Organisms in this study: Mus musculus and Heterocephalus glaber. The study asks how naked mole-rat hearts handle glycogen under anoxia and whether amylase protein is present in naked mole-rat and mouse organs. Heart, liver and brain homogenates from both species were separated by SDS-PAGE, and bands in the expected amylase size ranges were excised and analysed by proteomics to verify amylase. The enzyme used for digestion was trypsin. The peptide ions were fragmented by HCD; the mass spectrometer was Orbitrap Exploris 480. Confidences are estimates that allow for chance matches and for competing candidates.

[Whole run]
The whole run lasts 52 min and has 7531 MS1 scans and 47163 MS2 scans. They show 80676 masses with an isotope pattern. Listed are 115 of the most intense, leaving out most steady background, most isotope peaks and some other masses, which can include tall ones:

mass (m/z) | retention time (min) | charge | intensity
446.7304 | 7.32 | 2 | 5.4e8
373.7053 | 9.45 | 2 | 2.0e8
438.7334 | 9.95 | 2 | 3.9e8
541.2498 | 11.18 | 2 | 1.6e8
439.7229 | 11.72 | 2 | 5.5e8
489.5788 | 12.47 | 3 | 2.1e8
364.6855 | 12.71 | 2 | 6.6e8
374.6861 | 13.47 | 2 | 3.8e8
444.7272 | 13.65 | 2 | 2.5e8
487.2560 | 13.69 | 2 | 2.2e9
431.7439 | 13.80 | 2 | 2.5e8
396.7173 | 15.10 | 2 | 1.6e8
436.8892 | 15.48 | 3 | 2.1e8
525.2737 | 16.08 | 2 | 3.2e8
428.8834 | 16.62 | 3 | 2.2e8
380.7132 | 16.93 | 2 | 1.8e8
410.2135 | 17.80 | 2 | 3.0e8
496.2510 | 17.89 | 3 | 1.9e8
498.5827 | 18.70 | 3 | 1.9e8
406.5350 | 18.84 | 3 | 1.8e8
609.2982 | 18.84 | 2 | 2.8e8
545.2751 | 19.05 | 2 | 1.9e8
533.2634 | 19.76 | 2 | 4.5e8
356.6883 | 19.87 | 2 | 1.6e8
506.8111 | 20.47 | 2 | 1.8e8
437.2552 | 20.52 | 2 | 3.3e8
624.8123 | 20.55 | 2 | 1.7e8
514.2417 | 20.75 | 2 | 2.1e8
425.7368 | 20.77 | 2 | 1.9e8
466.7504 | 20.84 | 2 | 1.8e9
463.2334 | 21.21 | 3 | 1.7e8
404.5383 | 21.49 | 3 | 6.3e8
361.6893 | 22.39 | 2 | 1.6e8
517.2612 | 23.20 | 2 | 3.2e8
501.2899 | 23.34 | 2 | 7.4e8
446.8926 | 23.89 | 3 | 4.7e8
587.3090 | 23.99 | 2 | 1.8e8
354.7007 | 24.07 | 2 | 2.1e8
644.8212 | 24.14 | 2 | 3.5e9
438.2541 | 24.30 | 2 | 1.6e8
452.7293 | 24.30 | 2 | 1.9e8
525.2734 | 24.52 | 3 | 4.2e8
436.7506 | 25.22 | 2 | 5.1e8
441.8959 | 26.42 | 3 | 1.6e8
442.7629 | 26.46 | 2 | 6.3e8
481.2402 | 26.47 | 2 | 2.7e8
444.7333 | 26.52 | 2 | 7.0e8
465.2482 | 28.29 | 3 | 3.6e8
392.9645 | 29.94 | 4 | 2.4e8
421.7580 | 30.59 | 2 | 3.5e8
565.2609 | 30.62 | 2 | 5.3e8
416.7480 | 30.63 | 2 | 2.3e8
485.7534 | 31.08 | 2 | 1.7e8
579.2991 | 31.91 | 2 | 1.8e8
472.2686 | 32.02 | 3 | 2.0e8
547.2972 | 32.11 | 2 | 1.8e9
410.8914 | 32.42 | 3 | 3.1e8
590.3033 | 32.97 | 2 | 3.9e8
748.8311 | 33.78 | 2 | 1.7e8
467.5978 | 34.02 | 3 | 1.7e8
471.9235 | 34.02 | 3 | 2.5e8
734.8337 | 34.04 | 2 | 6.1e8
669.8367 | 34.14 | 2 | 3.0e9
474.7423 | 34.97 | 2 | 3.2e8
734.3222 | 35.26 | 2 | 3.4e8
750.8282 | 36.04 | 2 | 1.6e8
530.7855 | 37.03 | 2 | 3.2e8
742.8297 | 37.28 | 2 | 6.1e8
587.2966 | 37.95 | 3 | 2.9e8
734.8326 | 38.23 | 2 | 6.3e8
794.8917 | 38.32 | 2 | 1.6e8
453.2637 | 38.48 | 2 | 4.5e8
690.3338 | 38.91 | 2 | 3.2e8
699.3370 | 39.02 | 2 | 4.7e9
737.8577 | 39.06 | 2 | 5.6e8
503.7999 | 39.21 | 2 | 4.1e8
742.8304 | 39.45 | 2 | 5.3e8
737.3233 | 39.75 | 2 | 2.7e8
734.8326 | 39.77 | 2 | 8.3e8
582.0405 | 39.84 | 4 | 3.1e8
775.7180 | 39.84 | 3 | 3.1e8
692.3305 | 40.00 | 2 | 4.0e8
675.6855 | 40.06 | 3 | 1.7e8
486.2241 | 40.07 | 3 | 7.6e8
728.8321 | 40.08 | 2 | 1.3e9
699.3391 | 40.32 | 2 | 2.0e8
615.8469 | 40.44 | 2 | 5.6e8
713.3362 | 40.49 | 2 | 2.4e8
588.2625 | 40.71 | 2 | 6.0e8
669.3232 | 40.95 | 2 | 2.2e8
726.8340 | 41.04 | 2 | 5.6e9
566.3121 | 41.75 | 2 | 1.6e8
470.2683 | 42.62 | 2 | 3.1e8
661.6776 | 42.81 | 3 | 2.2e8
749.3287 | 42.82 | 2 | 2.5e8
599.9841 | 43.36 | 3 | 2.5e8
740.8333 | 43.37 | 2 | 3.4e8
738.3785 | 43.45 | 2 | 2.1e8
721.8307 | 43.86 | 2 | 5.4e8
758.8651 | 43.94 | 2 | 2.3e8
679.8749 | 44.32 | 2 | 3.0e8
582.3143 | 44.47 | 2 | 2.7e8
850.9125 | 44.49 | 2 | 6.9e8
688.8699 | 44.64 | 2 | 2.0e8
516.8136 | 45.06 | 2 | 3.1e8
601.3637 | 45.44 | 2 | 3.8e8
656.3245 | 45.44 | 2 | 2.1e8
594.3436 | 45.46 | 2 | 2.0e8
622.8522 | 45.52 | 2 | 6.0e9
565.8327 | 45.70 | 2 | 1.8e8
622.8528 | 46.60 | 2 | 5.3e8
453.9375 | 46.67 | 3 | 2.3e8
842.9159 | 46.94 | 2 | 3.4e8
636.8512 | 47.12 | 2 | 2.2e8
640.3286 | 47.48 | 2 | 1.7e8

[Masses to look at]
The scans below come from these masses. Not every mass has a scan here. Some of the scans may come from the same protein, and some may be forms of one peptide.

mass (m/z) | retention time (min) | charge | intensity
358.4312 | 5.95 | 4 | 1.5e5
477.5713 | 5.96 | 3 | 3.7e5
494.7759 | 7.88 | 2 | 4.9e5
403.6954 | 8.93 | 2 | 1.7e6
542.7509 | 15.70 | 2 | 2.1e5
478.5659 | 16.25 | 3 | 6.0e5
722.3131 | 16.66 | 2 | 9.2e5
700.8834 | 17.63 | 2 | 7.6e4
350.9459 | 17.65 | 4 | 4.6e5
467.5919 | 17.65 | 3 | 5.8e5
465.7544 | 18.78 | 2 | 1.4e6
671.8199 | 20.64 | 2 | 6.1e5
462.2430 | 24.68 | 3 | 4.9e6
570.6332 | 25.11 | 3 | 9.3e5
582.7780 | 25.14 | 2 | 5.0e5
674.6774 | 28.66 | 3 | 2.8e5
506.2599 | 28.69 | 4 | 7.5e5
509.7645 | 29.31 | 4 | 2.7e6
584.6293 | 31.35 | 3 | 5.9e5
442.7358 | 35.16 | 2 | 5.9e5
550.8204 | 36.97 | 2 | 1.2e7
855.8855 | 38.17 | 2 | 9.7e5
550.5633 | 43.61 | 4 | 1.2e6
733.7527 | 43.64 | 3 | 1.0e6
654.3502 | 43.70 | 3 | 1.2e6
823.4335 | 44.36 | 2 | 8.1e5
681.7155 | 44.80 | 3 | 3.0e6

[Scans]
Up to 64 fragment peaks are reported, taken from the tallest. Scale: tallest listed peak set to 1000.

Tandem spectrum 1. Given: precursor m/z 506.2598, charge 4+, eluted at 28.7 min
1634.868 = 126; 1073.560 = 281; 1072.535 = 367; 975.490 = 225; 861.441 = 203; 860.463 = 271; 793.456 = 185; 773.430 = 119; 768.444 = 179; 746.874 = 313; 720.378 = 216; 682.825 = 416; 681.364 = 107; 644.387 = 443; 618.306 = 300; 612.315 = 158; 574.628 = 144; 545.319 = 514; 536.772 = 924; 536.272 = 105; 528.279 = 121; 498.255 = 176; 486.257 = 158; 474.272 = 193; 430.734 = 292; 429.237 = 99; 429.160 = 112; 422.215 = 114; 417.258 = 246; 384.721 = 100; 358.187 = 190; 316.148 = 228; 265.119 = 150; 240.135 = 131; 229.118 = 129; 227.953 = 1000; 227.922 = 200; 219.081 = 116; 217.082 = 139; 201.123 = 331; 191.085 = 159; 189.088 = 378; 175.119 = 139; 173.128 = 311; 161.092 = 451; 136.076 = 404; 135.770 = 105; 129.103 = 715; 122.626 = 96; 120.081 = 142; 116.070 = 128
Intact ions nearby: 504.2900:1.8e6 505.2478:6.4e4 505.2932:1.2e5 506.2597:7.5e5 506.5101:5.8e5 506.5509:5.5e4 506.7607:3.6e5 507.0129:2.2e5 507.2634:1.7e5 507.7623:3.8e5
Ranking:
- TSLDIKEYPDSEVQKNR (very high, 99%)
Fragment ions:
y1: 175.119
y3: 417.258
y4: 545.319
y5: 644.387
y6: 773.430
y7: 860.463
y7^2: 430.734
y8: 975.490
y9: 1072.535
y9^2: 536.772
y9^3: 358.187
y10^2: 618.306
y11^2: 682.825
y12^2: 746.874
y12^3: 498.255
b2: 189.088
y7-NH3^2: 422.215
a2: 161.092
internal SL-CO: 173.128
internal SL: 201.123
internal SE: 217.082
internal LD: 229.118
internal PDSE: 429.160
internal SLDI: 429.237
internal DIKE: 486.257
imm(Y): 136.076

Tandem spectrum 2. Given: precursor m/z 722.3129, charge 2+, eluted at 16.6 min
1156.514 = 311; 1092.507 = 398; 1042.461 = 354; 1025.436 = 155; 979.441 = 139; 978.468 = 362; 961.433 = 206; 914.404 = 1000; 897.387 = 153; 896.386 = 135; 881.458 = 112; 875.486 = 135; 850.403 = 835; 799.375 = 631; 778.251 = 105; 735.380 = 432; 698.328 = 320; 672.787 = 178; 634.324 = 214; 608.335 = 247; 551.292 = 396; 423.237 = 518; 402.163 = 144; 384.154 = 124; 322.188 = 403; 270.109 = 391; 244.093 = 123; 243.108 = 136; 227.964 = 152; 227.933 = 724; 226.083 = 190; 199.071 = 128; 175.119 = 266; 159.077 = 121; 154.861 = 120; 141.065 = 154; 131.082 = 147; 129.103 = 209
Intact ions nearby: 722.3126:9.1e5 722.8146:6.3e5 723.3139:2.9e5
Ranking:
- ASENQDTM(+15.99)QTFR (very high, 99%)
Fragment ions:
y1: 175.119
y2: 322.188
y3: 423.237
y4: 551.292
y5: 698.328
y6: 799.375
y7: 914.404
y8: 1042.461
y9: 1156.514
b2: 159.077
b4: 402.163
y6-CH4SO: 735.380
y7-CH4SO: 850.403
y7-H2O: 896.386
y7-NH3: 897.387
y8-CH4SO: 978.468
y8-NH3: 1025.436
y9-CH4SO: 1092.507
b2-H2O: 141.065
b3-H2O: 270.109
b4-H2O: 384.154
a2: 131.082
internal EN-H2O: 226.083
internal NQ: 243.108
internal EN: 244.093

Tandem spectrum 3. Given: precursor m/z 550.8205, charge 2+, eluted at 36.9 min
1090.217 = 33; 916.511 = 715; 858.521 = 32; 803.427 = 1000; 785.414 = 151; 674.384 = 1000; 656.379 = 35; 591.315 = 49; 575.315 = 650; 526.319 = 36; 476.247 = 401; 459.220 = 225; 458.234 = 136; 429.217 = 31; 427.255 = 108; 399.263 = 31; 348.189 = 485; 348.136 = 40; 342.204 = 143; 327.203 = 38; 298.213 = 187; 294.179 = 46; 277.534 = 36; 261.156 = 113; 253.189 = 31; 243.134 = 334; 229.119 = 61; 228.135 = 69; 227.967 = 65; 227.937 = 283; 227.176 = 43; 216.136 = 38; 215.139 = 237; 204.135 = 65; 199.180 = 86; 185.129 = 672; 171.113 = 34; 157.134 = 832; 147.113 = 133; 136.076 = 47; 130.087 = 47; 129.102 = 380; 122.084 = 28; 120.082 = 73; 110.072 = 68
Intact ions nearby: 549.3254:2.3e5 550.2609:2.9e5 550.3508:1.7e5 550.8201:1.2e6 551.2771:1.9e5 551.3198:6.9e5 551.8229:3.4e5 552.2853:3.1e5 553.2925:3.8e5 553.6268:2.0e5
Ranking:
- ALLEVVQSGGK (very high, 99%)
Fragment ions:
y1: 147.113
y2: 204.135
y3: 261.156
y4: 348.189
y5: 476.247
y6: 575.315
y7: 674.384
y8: 803.427
y9: 916.511
b2: 185.129
b3: 298.213
b4: 427.255
b5: 526.319
y1-H2O: 129.102
y1-NH3: 130.087
y5-H2O: 458.234
y5-NH3: 459.220
y7-H2O: 656.379
y8-H2O: 785.414
a2: 157.134
a4: 399.263
internal LL-CO: 199.180
internal LE-CO: 215.139
internal LL: 227.176
internal VQ: 228.135
internal EV: 229.119
internal LE: 243.134
internal VVQ: 327.203
internal LEV: 342.204

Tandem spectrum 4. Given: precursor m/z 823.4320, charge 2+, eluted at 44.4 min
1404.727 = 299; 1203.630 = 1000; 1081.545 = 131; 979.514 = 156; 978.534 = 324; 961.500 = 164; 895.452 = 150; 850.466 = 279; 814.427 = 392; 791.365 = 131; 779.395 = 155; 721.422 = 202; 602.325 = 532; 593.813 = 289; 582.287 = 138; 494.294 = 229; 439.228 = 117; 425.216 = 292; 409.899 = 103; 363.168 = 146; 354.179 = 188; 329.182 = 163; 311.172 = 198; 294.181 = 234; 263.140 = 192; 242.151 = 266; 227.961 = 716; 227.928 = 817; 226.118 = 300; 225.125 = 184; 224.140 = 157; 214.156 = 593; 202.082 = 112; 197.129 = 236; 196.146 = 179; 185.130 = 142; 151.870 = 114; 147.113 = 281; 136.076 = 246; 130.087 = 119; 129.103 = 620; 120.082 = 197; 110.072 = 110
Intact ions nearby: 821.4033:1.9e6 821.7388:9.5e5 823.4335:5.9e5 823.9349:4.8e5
Ranking:
- QLSNPQQEVQSIFK (very high, 99%)
Fragment ions:
y1: 147.113
y2: 294.181
y4: 494.294
y6: 721.422
y7: 850.466
y8: 978.534
y10: 1203.630
y10^2: 602.325
y12: 1404.727
b2: 242.151
b3: 329.182
y1-H2O: 129.103
y1-NH3: 130.087
y8-NH3: 961.500
y10-NH3^2: 593.813
b2-H2O: 224.140
b2-NH3: 225.125
b3-H2O: 311.172
b4-H2O: 425.216
a2: 214.156
p-H2O^2: 814.427
internal SN: 202.082
internal PQ: 226.118
internal PQQ: 354.179
internal PQQEV: 582.287
imm(F): 120.082

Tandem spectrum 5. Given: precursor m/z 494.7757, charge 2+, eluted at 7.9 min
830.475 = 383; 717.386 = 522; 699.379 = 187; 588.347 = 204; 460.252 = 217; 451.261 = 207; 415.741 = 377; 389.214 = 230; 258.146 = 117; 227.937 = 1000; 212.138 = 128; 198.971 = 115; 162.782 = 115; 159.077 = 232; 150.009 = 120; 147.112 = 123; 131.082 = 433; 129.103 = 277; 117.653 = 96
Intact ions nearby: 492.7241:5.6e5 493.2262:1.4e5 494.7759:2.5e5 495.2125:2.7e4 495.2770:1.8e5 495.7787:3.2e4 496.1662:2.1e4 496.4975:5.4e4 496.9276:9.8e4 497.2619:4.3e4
Ranking:
- SALEKANQK (very high, 99%)
Fragment ions:
y1: 147.112
y3: 389.214
y4: 460.252
y5: 588.347
y6: 717.386
y7: 830.475
y7^2: 415.741
y8^2: 451.261
b2: 159.077
y1-H2O: 129.103
y2-NH3: 258.146
y6-H2O: 699.379
a2: 131.082

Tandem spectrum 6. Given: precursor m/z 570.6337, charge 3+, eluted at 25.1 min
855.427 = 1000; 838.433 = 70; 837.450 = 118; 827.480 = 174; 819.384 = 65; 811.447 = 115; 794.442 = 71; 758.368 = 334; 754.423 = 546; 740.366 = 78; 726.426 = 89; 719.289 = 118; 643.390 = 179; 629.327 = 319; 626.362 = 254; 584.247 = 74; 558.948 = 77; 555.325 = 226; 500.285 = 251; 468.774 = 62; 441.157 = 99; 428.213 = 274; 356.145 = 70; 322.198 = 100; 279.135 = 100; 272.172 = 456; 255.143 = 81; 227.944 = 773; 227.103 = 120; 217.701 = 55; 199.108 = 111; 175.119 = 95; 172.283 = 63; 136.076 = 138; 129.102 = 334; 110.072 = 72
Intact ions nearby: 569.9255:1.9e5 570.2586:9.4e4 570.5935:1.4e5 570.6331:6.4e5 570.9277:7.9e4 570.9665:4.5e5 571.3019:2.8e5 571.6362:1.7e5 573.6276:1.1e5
Ranking:
- LVRADAQTPEEVEPR (very high, 99%)
Fragment ions:
y1: 175.119
y2: 272.172
y4: 500.285
y5: 629.327
y6: 758.368
y7: 855.427
y7^2: 428.213
b5: 555.325
b6: 626.362
b7: 754.423
y2-NH3: 255.143
y6-H2O: 740.366
b8-H2O: 837.450
b8-NH3: 838.433
a7: 726.426
internal TP: 199.108
internal PE: 227.103
internal PEE: 356.145

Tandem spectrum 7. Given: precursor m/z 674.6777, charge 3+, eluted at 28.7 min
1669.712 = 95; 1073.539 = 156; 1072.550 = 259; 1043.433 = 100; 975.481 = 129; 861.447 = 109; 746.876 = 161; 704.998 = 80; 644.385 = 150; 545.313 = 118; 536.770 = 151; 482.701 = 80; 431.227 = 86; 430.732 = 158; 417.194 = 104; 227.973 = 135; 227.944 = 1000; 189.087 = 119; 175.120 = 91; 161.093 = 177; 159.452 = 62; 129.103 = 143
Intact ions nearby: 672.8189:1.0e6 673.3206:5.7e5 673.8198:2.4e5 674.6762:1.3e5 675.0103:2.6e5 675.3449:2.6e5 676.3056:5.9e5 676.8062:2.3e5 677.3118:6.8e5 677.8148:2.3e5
Same neutral mass as scan 1, at another charge and at about the same time. Shared peaks include scan 1's y1, y4, y5, y7^2, y8, y9, y9^2 and y12^2.
Ranking:
- TSLDIKEYPDSEVQKNR (very high, 99%)
Fragment ions:
y1: 175.120
y4: 545.313
y5: 644.385
y7^2: 430.732
y8: 975.481
y9: 1072.550
y9^2: 536.770
y12^2: 746.876
b2: 189.087
b4: 417.194
a2: 161.093

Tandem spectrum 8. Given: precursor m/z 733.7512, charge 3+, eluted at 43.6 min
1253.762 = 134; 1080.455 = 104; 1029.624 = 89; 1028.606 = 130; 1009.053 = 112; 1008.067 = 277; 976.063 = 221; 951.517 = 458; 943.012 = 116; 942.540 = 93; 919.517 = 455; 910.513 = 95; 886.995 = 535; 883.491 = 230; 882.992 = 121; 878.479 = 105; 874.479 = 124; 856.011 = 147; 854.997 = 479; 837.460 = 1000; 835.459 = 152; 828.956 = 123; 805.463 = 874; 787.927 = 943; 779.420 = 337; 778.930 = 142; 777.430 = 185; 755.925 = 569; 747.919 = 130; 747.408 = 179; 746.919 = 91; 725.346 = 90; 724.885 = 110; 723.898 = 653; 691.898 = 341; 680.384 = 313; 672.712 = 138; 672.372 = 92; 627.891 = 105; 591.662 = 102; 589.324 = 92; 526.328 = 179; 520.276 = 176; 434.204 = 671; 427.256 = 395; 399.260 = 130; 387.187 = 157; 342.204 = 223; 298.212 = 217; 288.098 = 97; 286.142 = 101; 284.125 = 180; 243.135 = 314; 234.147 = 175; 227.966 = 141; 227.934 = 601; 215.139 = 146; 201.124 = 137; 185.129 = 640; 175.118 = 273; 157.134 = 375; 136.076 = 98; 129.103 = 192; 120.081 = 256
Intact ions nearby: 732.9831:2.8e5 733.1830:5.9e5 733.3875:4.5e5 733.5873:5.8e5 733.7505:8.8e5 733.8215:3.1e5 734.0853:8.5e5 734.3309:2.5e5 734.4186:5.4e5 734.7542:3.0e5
Relative to scan 3, this peptide measures about 1098.61 Da heavier. Shared peaks include scan 3's b2, b3, b4 and b5.
Ranking:
- ALLEVVQSGGKNIELAVM(+15.99)RR (high, 90%)
Fragment ions:
y1: 175.118
y12^2: 680.384
y13^2: 723.898
y14^2: 787.927
y15^2: 837.460
y16^2: 886.995
y17^2: 951.517
y18^2: 1008.067
y18^3: 672.372
b2: 185.129
b3: 298.212
b4: 427.256
b5: 526.328
y13-CH4SO^2: 691.898
y14-CH4SO^2: 755.925
y14-NH3^2: 779.420
y15-CH4SO^2: 805.463
y15-NH3^2: 828.956
y16-CH4SO^2: 854.997
y16-NH3^2: 878.479
y17-CH4SO^2: 919.517
y17-NH3^2: 943.012
y18-CH4SO^2: 976.063
a2: 157.134
a4: 399.260
internal LE-CO: 215.139
internal LE: 243.135
internal LEV: 342.204
y18^3+i: 672.712

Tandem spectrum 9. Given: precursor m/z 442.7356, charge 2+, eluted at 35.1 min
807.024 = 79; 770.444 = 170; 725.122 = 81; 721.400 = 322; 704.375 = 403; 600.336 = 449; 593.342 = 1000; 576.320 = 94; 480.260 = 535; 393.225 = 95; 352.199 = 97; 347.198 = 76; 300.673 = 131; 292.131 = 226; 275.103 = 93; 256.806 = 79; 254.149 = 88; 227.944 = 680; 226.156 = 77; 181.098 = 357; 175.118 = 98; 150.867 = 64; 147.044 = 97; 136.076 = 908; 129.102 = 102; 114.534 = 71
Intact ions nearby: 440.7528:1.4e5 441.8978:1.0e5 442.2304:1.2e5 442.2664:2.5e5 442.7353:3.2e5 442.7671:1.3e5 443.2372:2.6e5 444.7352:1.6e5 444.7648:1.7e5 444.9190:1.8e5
Ranking:
- YQLSFAR (very high, 99%)
Fragment ions:
y1: 175.118
y3: 393.225
y4: 480.260
y5: 593.342
y6: 721.400
b2: 292.131
y5-NH3: 576.320
y6-NH3: 704.375
y6-H2O^2: 352.199
b2-NH3: 275.103
imm(Y): 136.076

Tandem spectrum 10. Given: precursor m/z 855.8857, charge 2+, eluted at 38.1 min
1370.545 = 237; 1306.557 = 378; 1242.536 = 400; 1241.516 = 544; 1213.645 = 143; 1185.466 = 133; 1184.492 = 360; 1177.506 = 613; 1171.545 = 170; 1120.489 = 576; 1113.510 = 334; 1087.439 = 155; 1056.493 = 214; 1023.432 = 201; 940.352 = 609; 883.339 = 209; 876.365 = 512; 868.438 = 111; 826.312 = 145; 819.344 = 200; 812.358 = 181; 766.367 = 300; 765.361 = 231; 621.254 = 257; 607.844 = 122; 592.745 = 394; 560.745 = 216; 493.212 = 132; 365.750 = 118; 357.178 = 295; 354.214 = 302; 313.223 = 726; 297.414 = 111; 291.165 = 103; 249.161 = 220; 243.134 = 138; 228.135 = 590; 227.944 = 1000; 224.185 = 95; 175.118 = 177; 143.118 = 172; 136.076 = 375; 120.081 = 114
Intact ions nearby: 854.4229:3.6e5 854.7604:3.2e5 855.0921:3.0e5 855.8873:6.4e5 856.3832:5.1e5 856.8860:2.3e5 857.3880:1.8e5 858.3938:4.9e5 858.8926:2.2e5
Ranking:
- IGGIEGPFGGGM(+15.99)ENM(+15.99)GR (very high, 99%)
Fragment ions:
y1: 175.118
y4: 493.212
y7: 826.312
y8: 883.339
y9: 940.352
y10: 1087.439
y11: 1184.492
y11^2: 592.745
y12: 1241.516
y12^2: 621.254
y13: 1370.545
b3: 228.135
y8-CH4SO: 819.344
y9-CH4SO: 876.365
y10-CH4SO: 1023.432
y11-CH4SO: 1120.489
y11-CH4SO^2: 560.745
y12-CH4SO: 1177.506
a2: 143.118
internal GGIE: 357.178
imm(F): 120.081

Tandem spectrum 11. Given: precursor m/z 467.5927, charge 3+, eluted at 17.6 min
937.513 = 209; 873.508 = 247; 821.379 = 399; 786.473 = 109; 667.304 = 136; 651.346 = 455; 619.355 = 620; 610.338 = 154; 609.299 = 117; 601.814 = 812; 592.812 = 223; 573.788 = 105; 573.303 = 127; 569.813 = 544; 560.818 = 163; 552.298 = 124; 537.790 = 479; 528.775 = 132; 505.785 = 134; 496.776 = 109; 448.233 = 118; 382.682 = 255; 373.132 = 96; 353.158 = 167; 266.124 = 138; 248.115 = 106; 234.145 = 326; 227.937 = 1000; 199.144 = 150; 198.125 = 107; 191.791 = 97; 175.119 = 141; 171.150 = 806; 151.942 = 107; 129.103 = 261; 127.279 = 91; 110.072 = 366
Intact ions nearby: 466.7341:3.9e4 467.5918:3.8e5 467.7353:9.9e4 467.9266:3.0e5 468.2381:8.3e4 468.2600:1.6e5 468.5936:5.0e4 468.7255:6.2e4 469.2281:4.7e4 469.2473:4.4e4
Ranking:
- VVGAHSLKEM(+15.99)VSK (very high, 99%)
Fragment ions:
y2: 234.145
y5: 609.299
y8: 937.513
y9^2: 537.790
y10^2: 573.303
y11^2: 601.814
y12^2: 651.346
b2: 199.144
y1-H2O: 129.103
y7-CH4SO: 786.473
y8-CH4SO: 873.508
y9-CH4SO^2: 505.785
y9-H2O^2: 528.775
y11-CH4SO^2: 569.813
y11-H2O^2: 592.812
a2: 171.150
internal GAH: 266.124
internal GAHS: 353.158
imm(H): 110.072

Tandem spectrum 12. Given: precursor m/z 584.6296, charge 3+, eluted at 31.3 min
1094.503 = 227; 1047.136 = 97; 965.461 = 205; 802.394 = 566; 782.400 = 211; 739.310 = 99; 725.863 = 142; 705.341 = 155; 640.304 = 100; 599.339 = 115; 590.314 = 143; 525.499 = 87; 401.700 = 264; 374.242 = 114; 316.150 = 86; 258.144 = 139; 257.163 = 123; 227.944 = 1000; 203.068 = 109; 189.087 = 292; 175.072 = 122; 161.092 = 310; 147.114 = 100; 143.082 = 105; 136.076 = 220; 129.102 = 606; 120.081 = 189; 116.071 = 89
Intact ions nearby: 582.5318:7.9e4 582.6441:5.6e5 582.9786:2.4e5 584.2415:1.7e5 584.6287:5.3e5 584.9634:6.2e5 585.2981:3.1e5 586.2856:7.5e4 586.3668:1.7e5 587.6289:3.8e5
Against scan 1, the neutral mass is about 270.14 Da lighter. Shared peaks include scan 1's b2. Shifted by that mass: that scan's y3 to 147.114 (y1 here), y5 to 374.242 (y3 here), y7 to 590.314 (y5 here), y8 to 705.341 (y6 here), y9 to 802.394 (y7 here).
Ranking:
- TSLDIKEYPDSEVQK (very high, 99%)
Fragment ions:
y1: 147.114
y3: 374.242
y5: 590.314
y6: 705.341
y7: 802.394
y7^2: 401.700
y8: 965.461
y9: 1094.503
y12^2: 725.863
y13^2: 782.400
b2: 189.087
y1-H2O: 129.102
y2-H2O: 257.163
y2-NH3: 258.144
a2: 161.092
internal DS-CO: 175.072
internal DS: 203.068
internal SLD: 316.150
imm(Y): 136.076

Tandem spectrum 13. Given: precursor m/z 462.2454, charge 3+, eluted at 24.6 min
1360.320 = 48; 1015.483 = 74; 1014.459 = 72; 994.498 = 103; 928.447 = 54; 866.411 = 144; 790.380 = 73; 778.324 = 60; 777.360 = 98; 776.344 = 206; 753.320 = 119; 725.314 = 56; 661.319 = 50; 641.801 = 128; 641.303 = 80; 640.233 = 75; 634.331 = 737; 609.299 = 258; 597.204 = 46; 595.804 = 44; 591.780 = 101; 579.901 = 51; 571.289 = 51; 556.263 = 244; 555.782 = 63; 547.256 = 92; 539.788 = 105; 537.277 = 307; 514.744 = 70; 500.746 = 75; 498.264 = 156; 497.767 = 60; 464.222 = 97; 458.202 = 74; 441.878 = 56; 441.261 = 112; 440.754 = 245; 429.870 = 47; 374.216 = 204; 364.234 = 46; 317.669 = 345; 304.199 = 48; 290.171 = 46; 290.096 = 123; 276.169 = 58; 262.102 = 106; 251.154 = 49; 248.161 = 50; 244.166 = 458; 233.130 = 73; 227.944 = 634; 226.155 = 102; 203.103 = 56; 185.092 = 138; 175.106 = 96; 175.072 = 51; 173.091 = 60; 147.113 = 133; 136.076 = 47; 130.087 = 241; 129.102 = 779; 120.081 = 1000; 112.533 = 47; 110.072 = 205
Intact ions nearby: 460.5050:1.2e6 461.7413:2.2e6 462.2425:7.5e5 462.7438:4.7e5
Ranking:
- FKDSDGQHLLPK (very high, 99%)
Fragment ions:
y1: 147.113
y2: 244.166
y5^2: 304.199
y9^2: 497.767
b2: 276.169
b7: 778.324
b8^2: 458.202
b9^2: 514.744
b10^2: 571.289
y1-H2O: 129.102
y1-NH3: 130.087
y2-H2O: 226.155
internal HLL: 364.234
imm(H): 110.072
imm(F): 120.081

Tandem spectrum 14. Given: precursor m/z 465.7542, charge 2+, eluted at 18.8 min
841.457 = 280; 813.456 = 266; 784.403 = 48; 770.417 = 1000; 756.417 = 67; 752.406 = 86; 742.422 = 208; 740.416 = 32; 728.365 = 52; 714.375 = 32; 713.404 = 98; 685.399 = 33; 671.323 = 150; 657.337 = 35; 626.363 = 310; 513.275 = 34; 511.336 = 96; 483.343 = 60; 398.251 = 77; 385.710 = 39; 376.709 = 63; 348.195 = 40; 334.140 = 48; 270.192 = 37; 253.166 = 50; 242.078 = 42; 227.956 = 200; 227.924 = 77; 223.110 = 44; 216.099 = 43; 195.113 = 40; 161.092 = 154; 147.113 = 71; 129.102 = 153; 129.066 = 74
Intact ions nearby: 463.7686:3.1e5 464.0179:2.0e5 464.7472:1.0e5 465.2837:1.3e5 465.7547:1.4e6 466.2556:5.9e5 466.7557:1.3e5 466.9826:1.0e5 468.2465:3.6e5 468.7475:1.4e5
Ranking:
- LRQLDSGAA (very high, 99%)
Fragment ions:
y2: 161.092
b2: 270.192
b3: 398.251
b4: 511.336
b5: 626.363
b7: 770.417
b7^2: 385.710
b8: 841.457
b2-NH3: 253.166
b6-H2O^2: 348.195
b7-H2O: 752.406
b7-H2O^2: 376.709
a4: 483.343
a7: 742.422
a8: 813.456
internal GA: 129.066
internal SGA: 216.099
internal RQLD: 513.275

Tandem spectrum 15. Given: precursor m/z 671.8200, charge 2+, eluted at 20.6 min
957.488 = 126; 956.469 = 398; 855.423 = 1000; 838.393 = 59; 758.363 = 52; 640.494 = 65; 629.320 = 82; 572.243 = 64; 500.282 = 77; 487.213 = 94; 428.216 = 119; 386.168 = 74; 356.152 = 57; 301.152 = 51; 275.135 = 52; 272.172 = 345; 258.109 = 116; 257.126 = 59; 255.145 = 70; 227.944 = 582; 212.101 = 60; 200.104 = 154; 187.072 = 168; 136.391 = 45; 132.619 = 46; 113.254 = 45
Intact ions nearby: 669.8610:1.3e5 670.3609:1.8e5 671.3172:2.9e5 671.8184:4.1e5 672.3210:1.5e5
Ranking:
- ADAQTPEEVEPR isolated at M+1 (very high, 99%)
Fragment ions:
y2: 272.172
y4: 500.282
y5: 629.320
y6: 758.363
y7: 855.423
y7^2: 428.216
y8: 956.469
b2: 187.072
b3: 258.109
b4: 386.168
b5: 487.213
y2-NH3: 255.145
y7-NH3: 838.393
internal AQ: 200.104
internal AQT: 301.152

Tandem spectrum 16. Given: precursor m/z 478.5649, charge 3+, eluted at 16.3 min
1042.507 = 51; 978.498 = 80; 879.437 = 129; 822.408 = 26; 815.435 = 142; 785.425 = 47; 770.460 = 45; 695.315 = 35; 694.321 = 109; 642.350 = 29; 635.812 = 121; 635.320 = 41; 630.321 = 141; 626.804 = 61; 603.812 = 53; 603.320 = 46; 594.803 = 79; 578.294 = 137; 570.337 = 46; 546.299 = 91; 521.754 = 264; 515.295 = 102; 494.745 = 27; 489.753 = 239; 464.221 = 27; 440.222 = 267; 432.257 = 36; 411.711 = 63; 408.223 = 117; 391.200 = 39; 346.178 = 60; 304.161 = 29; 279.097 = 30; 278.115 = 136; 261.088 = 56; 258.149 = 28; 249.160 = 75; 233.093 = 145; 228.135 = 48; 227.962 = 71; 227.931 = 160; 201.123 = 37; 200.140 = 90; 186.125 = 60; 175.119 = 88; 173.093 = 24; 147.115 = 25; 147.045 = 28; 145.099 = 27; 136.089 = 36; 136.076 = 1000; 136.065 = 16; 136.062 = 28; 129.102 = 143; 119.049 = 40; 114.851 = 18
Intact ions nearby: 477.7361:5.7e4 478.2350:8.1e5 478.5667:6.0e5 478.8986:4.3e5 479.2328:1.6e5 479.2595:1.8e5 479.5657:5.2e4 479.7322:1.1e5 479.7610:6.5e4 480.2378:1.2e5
Ranking:
- YDLYGKDM(+15.99)KER (very high, 99%)
Fragment ions:
y1: 175.119
y2: 304.161
y3: 432.257
y5: 694.321
y6: 822.408
y6^2: 411.711
y7: 879.437
y7^2: 440.222
y8: 1042.507
y8^2: 521.754
y9^2: 578.294
y10^2: 635.812
b2: 279.097
y4-CH4SO: 515.295
y5-CH4SO: 630.321
y7-CH4SO: 815.435
y7-CH4SO^2: 408.223
y8-CH4SO: 978.498
y8-CH4SO^2: 489.753
y9-CH4SO^2: 546.299
y10-CH4SO^2: 603.812
y10-H2O^2: 626.804
b2-H2O: 261.088
internal GK: 186.125
imm(Y): 136.076

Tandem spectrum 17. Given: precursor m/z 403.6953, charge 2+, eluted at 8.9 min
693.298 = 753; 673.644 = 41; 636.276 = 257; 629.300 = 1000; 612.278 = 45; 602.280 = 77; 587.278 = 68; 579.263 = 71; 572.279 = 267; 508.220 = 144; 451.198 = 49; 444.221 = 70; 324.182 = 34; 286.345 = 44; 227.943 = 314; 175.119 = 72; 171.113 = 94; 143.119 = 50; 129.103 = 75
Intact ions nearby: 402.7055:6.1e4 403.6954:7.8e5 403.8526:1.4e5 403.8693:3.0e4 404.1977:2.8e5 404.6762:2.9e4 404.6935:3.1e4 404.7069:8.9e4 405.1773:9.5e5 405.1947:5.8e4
Ranking:
- IGGAGM(+15.99)ER (very high, 99%)
Fragment ions:
y1: 175.119
y3: 451.198
y4: 508.220
y5: 579.263
y6: 636.276
y7: 693.298
b2: 171.113
y4-CH4SO: 444.221
y6-CH4SO: 572.279
y7-CH4SO: 629.300
a2: 143.119

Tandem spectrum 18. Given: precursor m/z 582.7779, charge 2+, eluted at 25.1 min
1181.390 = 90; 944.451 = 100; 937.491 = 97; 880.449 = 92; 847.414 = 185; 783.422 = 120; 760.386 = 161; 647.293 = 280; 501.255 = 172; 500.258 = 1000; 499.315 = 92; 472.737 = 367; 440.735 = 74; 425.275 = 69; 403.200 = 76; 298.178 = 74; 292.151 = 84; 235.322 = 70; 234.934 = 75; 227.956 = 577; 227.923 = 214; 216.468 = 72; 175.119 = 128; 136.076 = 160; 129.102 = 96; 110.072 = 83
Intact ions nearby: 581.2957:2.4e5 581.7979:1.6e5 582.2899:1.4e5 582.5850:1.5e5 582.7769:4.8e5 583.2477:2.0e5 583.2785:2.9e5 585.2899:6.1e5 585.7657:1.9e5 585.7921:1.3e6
Ranking:
- YGPSLM(+15.99)PGGNR (very high, 99%)
Fragment ions:
y1: 175.119
y4: 403.200
y5: 500.258
y6: 647.293
y7: 760.386
y8: 847.414
y9: 944.451
y9^2: 472.737
y10^2: 501.255
y9-CH4SO^2: 440.735
y10-CH4SO: 937.491
internal PSL: 298.178
imm(Y): 136.076

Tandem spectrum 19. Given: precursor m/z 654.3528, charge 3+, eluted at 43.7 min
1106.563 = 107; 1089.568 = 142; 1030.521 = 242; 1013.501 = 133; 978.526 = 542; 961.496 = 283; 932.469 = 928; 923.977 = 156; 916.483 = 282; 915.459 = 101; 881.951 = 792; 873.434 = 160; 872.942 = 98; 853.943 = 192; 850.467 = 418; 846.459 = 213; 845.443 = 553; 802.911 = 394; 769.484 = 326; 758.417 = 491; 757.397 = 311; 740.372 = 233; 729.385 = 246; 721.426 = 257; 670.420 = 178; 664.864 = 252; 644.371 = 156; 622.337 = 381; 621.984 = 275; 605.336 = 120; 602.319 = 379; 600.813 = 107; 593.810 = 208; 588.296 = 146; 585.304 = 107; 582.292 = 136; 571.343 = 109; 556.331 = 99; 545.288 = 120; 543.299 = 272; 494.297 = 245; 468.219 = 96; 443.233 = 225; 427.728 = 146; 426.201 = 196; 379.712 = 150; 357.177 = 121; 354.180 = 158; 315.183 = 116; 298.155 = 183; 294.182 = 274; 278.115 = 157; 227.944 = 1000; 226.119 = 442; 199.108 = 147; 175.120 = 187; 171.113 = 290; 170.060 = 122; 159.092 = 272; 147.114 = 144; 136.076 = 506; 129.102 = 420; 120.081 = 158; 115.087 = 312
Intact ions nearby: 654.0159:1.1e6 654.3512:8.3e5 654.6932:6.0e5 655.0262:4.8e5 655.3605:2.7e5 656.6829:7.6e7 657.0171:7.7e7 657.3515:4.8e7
Ranking:
- WKQLSNPQQEVQSIFK isolated at M+1 (very high, 99%)
Fragment ions:
y1: 147.114
y2: 294.182
y4: 494.297
y6: 721.426
y7: 850.467
y8: 978.526
y9: 1106.563
y10^2: 602.319
b2: 315.183
b3: 443.233
b4: 556.331
b6: 757.397
b7^2: 427.728
y1-H2O: 129.102
y5-NH3: 605.336
y8-NH3: 961.496
y9-NH3: 1089.568
y9-NH3^2: 545.288
y10-NH3^2: 593.810
b2-NH3: 298.155
b6-NH3: 740.372
internal PQQ: 354.180
internal QEV: 357.177
internal NPQQ: 468.219
internal PQQEV: 582.292
imm(F): 120.081
imm(W): 159.092

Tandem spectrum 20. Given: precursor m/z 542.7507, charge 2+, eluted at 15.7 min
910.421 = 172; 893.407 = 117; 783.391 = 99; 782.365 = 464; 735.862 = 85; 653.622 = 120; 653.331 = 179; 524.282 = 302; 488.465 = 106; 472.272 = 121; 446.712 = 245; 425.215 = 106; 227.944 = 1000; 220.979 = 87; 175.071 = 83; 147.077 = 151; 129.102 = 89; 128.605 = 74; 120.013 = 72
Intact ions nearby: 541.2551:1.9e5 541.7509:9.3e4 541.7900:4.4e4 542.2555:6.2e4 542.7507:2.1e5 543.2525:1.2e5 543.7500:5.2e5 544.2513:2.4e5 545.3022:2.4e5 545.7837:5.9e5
Ranking:
- SSQEEVRSY (very high, 99%)
Fragment ions:
y3: 425.215
y4: 524.282
y5: 653.331
y6: 782.365
y7: 910.421
b2: 175.071
y7-NH3: 893.407
y7-H2O^2: 446.712
a2: 147.077

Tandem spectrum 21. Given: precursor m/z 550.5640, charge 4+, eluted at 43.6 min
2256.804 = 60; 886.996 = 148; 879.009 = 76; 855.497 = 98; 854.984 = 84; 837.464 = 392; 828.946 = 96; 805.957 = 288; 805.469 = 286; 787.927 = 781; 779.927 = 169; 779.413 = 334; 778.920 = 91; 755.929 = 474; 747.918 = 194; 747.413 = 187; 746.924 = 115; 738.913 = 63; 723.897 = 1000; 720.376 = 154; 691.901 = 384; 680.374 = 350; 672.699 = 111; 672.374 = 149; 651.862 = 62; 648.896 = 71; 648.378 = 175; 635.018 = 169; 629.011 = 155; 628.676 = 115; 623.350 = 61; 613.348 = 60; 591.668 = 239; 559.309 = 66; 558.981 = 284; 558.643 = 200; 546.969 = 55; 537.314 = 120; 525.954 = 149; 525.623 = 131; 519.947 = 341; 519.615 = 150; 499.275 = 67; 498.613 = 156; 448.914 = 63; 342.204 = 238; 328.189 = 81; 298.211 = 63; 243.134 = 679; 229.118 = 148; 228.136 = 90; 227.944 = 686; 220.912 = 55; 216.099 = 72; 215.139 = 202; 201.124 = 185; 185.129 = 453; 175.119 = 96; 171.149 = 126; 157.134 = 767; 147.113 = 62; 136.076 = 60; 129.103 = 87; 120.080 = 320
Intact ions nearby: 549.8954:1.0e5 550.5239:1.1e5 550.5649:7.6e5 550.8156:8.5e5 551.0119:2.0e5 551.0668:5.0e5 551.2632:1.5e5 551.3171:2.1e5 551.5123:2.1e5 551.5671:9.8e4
Same neutral mass as scan 8, in a different charge state and at about the same time. Shared peaks include that scan's b3, y1, y12^2, y13^2, y14^2, y15^2, y16^2 and y18^3.
Ranking:
- ALLEVVQSGGKNIELAVM(+15.99)RR (very high, 99%)
Fragment ions:
y1: 175.119
y9^2: 559.309
y10^2: 623.350
y11^2: 651.862
y12^2: 680.374
y13^2: 723.897
y14^2: 787.927
y14^3: 525.623
y15^2: 837.464
y15^3: 558.643
y16^2: 886.996
y16^3: 591.668
y18^3: 672.374
b2: 185.129
b3: 298.211
y12-CH4SO^2: 648.378
y13-CH4SO^2: 691.901
y14-CH4SO^2: 755.929
y14-H2O^2: 778.920
y14-NH3^2: 779.413
y15-NH3^2: 828.946
a2: 157.134
internal EV-CO: 201.124
internal LE-CO: 215.139
internal QS: 216.099
internal VQ: 228.136
internal EV: 229.118
internal LE: 243.134
internal EVV: 328.189
internal LEV: 342.204
y14^3+i: 525.954
y15^3+i: 558.981

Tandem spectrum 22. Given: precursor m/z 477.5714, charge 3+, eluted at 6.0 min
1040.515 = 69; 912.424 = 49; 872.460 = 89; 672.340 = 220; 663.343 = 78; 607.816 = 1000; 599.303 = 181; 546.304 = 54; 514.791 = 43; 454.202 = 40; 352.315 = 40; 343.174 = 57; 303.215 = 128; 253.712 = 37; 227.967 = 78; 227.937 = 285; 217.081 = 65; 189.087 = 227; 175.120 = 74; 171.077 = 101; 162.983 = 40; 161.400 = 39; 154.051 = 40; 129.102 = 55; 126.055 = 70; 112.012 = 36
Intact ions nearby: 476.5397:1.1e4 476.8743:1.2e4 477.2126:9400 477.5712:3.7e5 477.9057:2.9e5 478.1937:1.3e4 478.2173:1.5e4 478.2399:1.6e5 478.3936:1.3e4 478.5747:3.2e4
Ranking:
- SEGERPTQNEKR (very high, 99%)
Fragment ions:
y1: 175.120
y2: 303.215
y4: 546.304
y7: 872.460
y8^2: 514.791
y10^2: 607.816
y11^2: 672.340
b2: 217.081
y10-NH3^2: 599.303
y11-H2O^2: 663.343
a2: 189.087
internal GER: 343.174

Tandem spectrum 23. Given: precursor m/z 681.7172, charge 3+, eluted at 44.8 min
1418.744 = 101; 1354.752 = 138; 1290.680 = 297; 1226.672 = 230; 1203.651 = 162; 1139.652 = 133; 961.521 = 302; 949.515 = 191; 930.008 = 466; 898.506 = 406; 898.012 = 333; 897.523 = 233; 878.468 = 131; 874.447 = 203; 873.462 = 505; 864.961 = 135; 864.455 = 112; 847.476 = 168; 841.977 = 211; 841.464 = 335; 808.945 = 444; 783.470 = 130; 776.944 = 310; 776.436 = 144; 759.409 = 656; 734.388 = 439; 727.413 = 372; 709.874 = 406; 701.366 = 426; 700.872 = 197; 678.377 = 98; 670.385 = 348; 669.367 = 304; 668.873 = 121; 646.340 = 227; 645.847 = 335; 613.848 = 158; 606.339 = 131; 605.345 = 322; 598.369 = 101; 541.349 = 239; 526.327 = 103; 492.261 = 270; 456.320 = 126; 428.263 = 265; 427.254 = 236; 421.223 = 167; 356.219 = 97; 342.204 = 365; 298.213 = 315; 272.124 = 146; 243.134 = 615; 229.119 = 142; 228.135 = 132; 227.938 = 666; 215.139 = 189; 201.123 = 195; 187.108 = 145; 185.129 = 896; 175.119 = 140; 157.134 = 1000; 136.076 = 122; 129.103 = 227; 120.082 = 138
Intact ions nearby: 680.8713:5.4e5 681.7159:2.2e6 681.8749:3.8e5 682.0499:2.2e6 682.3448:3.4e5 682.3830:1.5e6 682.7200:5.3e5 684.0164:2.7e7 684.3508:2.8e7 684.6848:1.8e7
Compared with scan 21, the neutral mass is about 156.10 Da lighter. The peaks in common include scan 21's b2, b3 and y1. Moved by the same mass, divided by the ion's charge: that scan's y13^2 to 645.847 (y12^2 here), y14^2 to 709.874 (y13^2 here), y15^2 to 759.409 (y14^2 here), y16^2 to 808.945 (y15^2 here).
Ranking:
- ALLEVVQSGGKNIELAVM(+15.99)R (very high, 99%)
Fragment ions:
y1: 175.119
y3: 421.223
y4: 492.261
y5: 605.345
y6: 734.388
y7: 847.476
y8: 961.521
y11: 1203.651
y12: 1290.680
y12^2: 645.847
y13: 1418.744
y13^2: 709.874
y14^2: 759.409
y15^2: 808.945
y16^2: 873.462
y17^2: 930.008
b2: 185.129
b3: 298.213
b4: 427.254
b5: 526.327
b15^2: 776.436
y4-CH4SO: 428.263
y5-CH4SO: 541.349
y6-CH4SO: 670.385
y7-CH4SO: 783.470
y8-CH4SO: 897.523
y11-CH4SO: 1139.652
y12-CH4SO^2: 613.848
y13-CH4SO: 1354.752
y13-H2O^2: 700.872
y13-NH3^2: 701.366
y14-CH4SO^2: 727.413
y15-CH4SO^2: 776.944
y16-CH4SO^2: 841.464
y16-H2O^2: 864.455
y17-CH4SO^2: 898.012
a2: 157.134
internal EV-CO: 201.123
internal LE-CO: 215.139
internal VQ: 228.135
internal EV: 229.119
internal LE: 243.134
internal LEV: 342.204
internal LLE: 356.219
y16-H2O^2+i: 864.961
y17-CH4SO^2+i: 898.506

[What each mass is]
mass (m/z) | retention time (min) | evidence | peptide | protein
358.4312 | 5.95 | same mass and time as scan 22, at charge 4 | SEGERPTQNEKR | Heterogeneous nuclear ribonucleoprotein M (G5B4L7)
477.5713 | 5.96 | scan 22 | SEGERPTQNEKR | Heterogeneous nuclear ribonucleoprotein M (G5B4L7)
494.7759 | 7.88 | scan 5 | SALEKANQK | Pfas
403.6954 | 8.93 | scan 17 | IGGAGM(+15.99)ER | Heterogeneous nuclear ribonucleoprotein M (G5B4L7)
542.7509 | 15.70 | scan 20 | SSQEEVRSY | Hnrnpf
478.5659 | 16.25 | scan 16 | YDLYGKDM(+15.99)KER | Gsta1 (or a close relative)
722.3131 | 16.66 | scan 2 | ASENQDTM(+15.99)QTFR | Vacuolar ATPase assembly protein VMA22 (G5B9W5)
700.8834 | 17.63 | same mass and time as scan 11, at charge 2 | VVGAHSLKEM(+15.99)VSK | PGD
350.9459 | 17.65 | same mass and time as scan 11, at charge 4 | VVGAHSLKEM(+15.99)VSK | PGD
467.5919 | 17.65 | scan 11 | VVGAHSLKEM(+15.99)VSK | PGD
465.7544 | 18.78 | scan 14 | LRQLDSGAA | Vacuolar ATPase assembly protein VMA22 (G5B9W5)
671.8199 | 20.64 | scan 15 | ADAQTPEEVEPR isolated at M+1 | Vacuolar ATPase assembly protein VMA22 (G5B9W5)
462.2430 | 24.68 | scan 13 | FKDSDGQHLLPK | PGD
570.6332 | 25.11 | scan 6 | LVRADAQTPEEVEPR | Vacuolar ATPase assembly protein VMA22 (G5B9W5)
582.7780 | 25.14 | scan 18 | YGPSLM(+15.99)PGGNR | PGD
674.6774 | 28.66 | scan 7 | TSLDIKEYPDSEVQKNR | TPMT
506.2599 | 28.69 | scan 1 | TSLDIKEYPDSEVQKNR | TPMT
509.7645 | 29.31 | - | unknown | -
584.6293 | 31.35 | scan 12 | TSLDIKEYPDSEVQK | TPMT
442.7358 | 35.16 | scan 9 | YQLSFAR | Pfas
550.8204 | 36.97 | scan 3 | ALLEVVQSGGK | Psma7 (or a close relative)
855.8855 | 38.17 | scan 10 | IGGIEGPFGGGM(+15.99)ENM(+15.99)GR | Heterogeneous nuclear ribonucleoprotein M (G5B4L7)
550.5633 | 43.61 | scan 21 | ALLEVVQSGGKNIELAVM(+15.99)RR | Psma7
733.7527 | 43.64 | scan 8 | ALLEVVQSGGKNIELAVM(+15.99)RR | Psma7
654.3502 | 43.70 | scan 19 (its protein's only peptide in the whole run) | WKQLSNPQQEVQSIFK isolated at M+1 | AP2A2 (rests on one peptide)
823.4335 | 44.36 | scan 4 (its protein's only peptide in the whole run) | QLSNPQQEVQSIFK | AP2A2 (rests on one peptide)
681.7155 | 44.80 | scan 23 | ALLEVVQSGGKNIELAVM(+15.99)R | Psma7

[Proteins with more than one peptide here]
- Scans 1, 7 and 12: 2 peptides of Thiopurine S-methyltransferase (TPMT, G5AXT8, Heterocephalus glaber). These scans cover residues 6-22 of its 244 residues.
- Scans 2, 6, 14 and 15: 4 peptides of Vacuolar ATPase assembly protein VMA22 (GW7_15103, G5B9W5, Heterocephalus glaber). These scans cover residues 108-134 and 209-217 of its 217 residues.
- Scans 3, 8, 21 and 23: 3 peptides of Proteasome subunit alpha type-7 (Psma7, Q9Z2U0, Mus musculus). These scans cover residues 194-213 of its 248 residues. 1 of the peptides could also come from a close relative.
- Scans 4 and 19: 2 peptides of AP-2 complex subunit alpha (AP2A2, A0A0P6J6M9, Heterocephalus glaber). These scans cover residues 839-854 of its 937 residues.
- Scans 5 and 9: 2 peptides of Phosphoribosylformylglycinamidine synthase (Pfas, A0AAX6PS78, Heterocephalus glaber). These scans cover residues 151-157 and 208-216 of its 1363 residues.
- Scans 10, 17 and 22: 3 peptides of Heterogeneous nuclear ribonucleoprotein M (GW7_02466, G5B4L7, Heterocephalus glaber). These scans cover residues 38-49, 346-362 and 411-418 of its 717 residues.
- Scans 11, 13 and 18: 3 peptides of 6-phosphogluconate dehydrogenase, decarboxylating (PGD, A0A0N8ET01, Heterocephalus glaber). These scans cover residues 93-105, 178-188 and 283-294 of its 524 residues.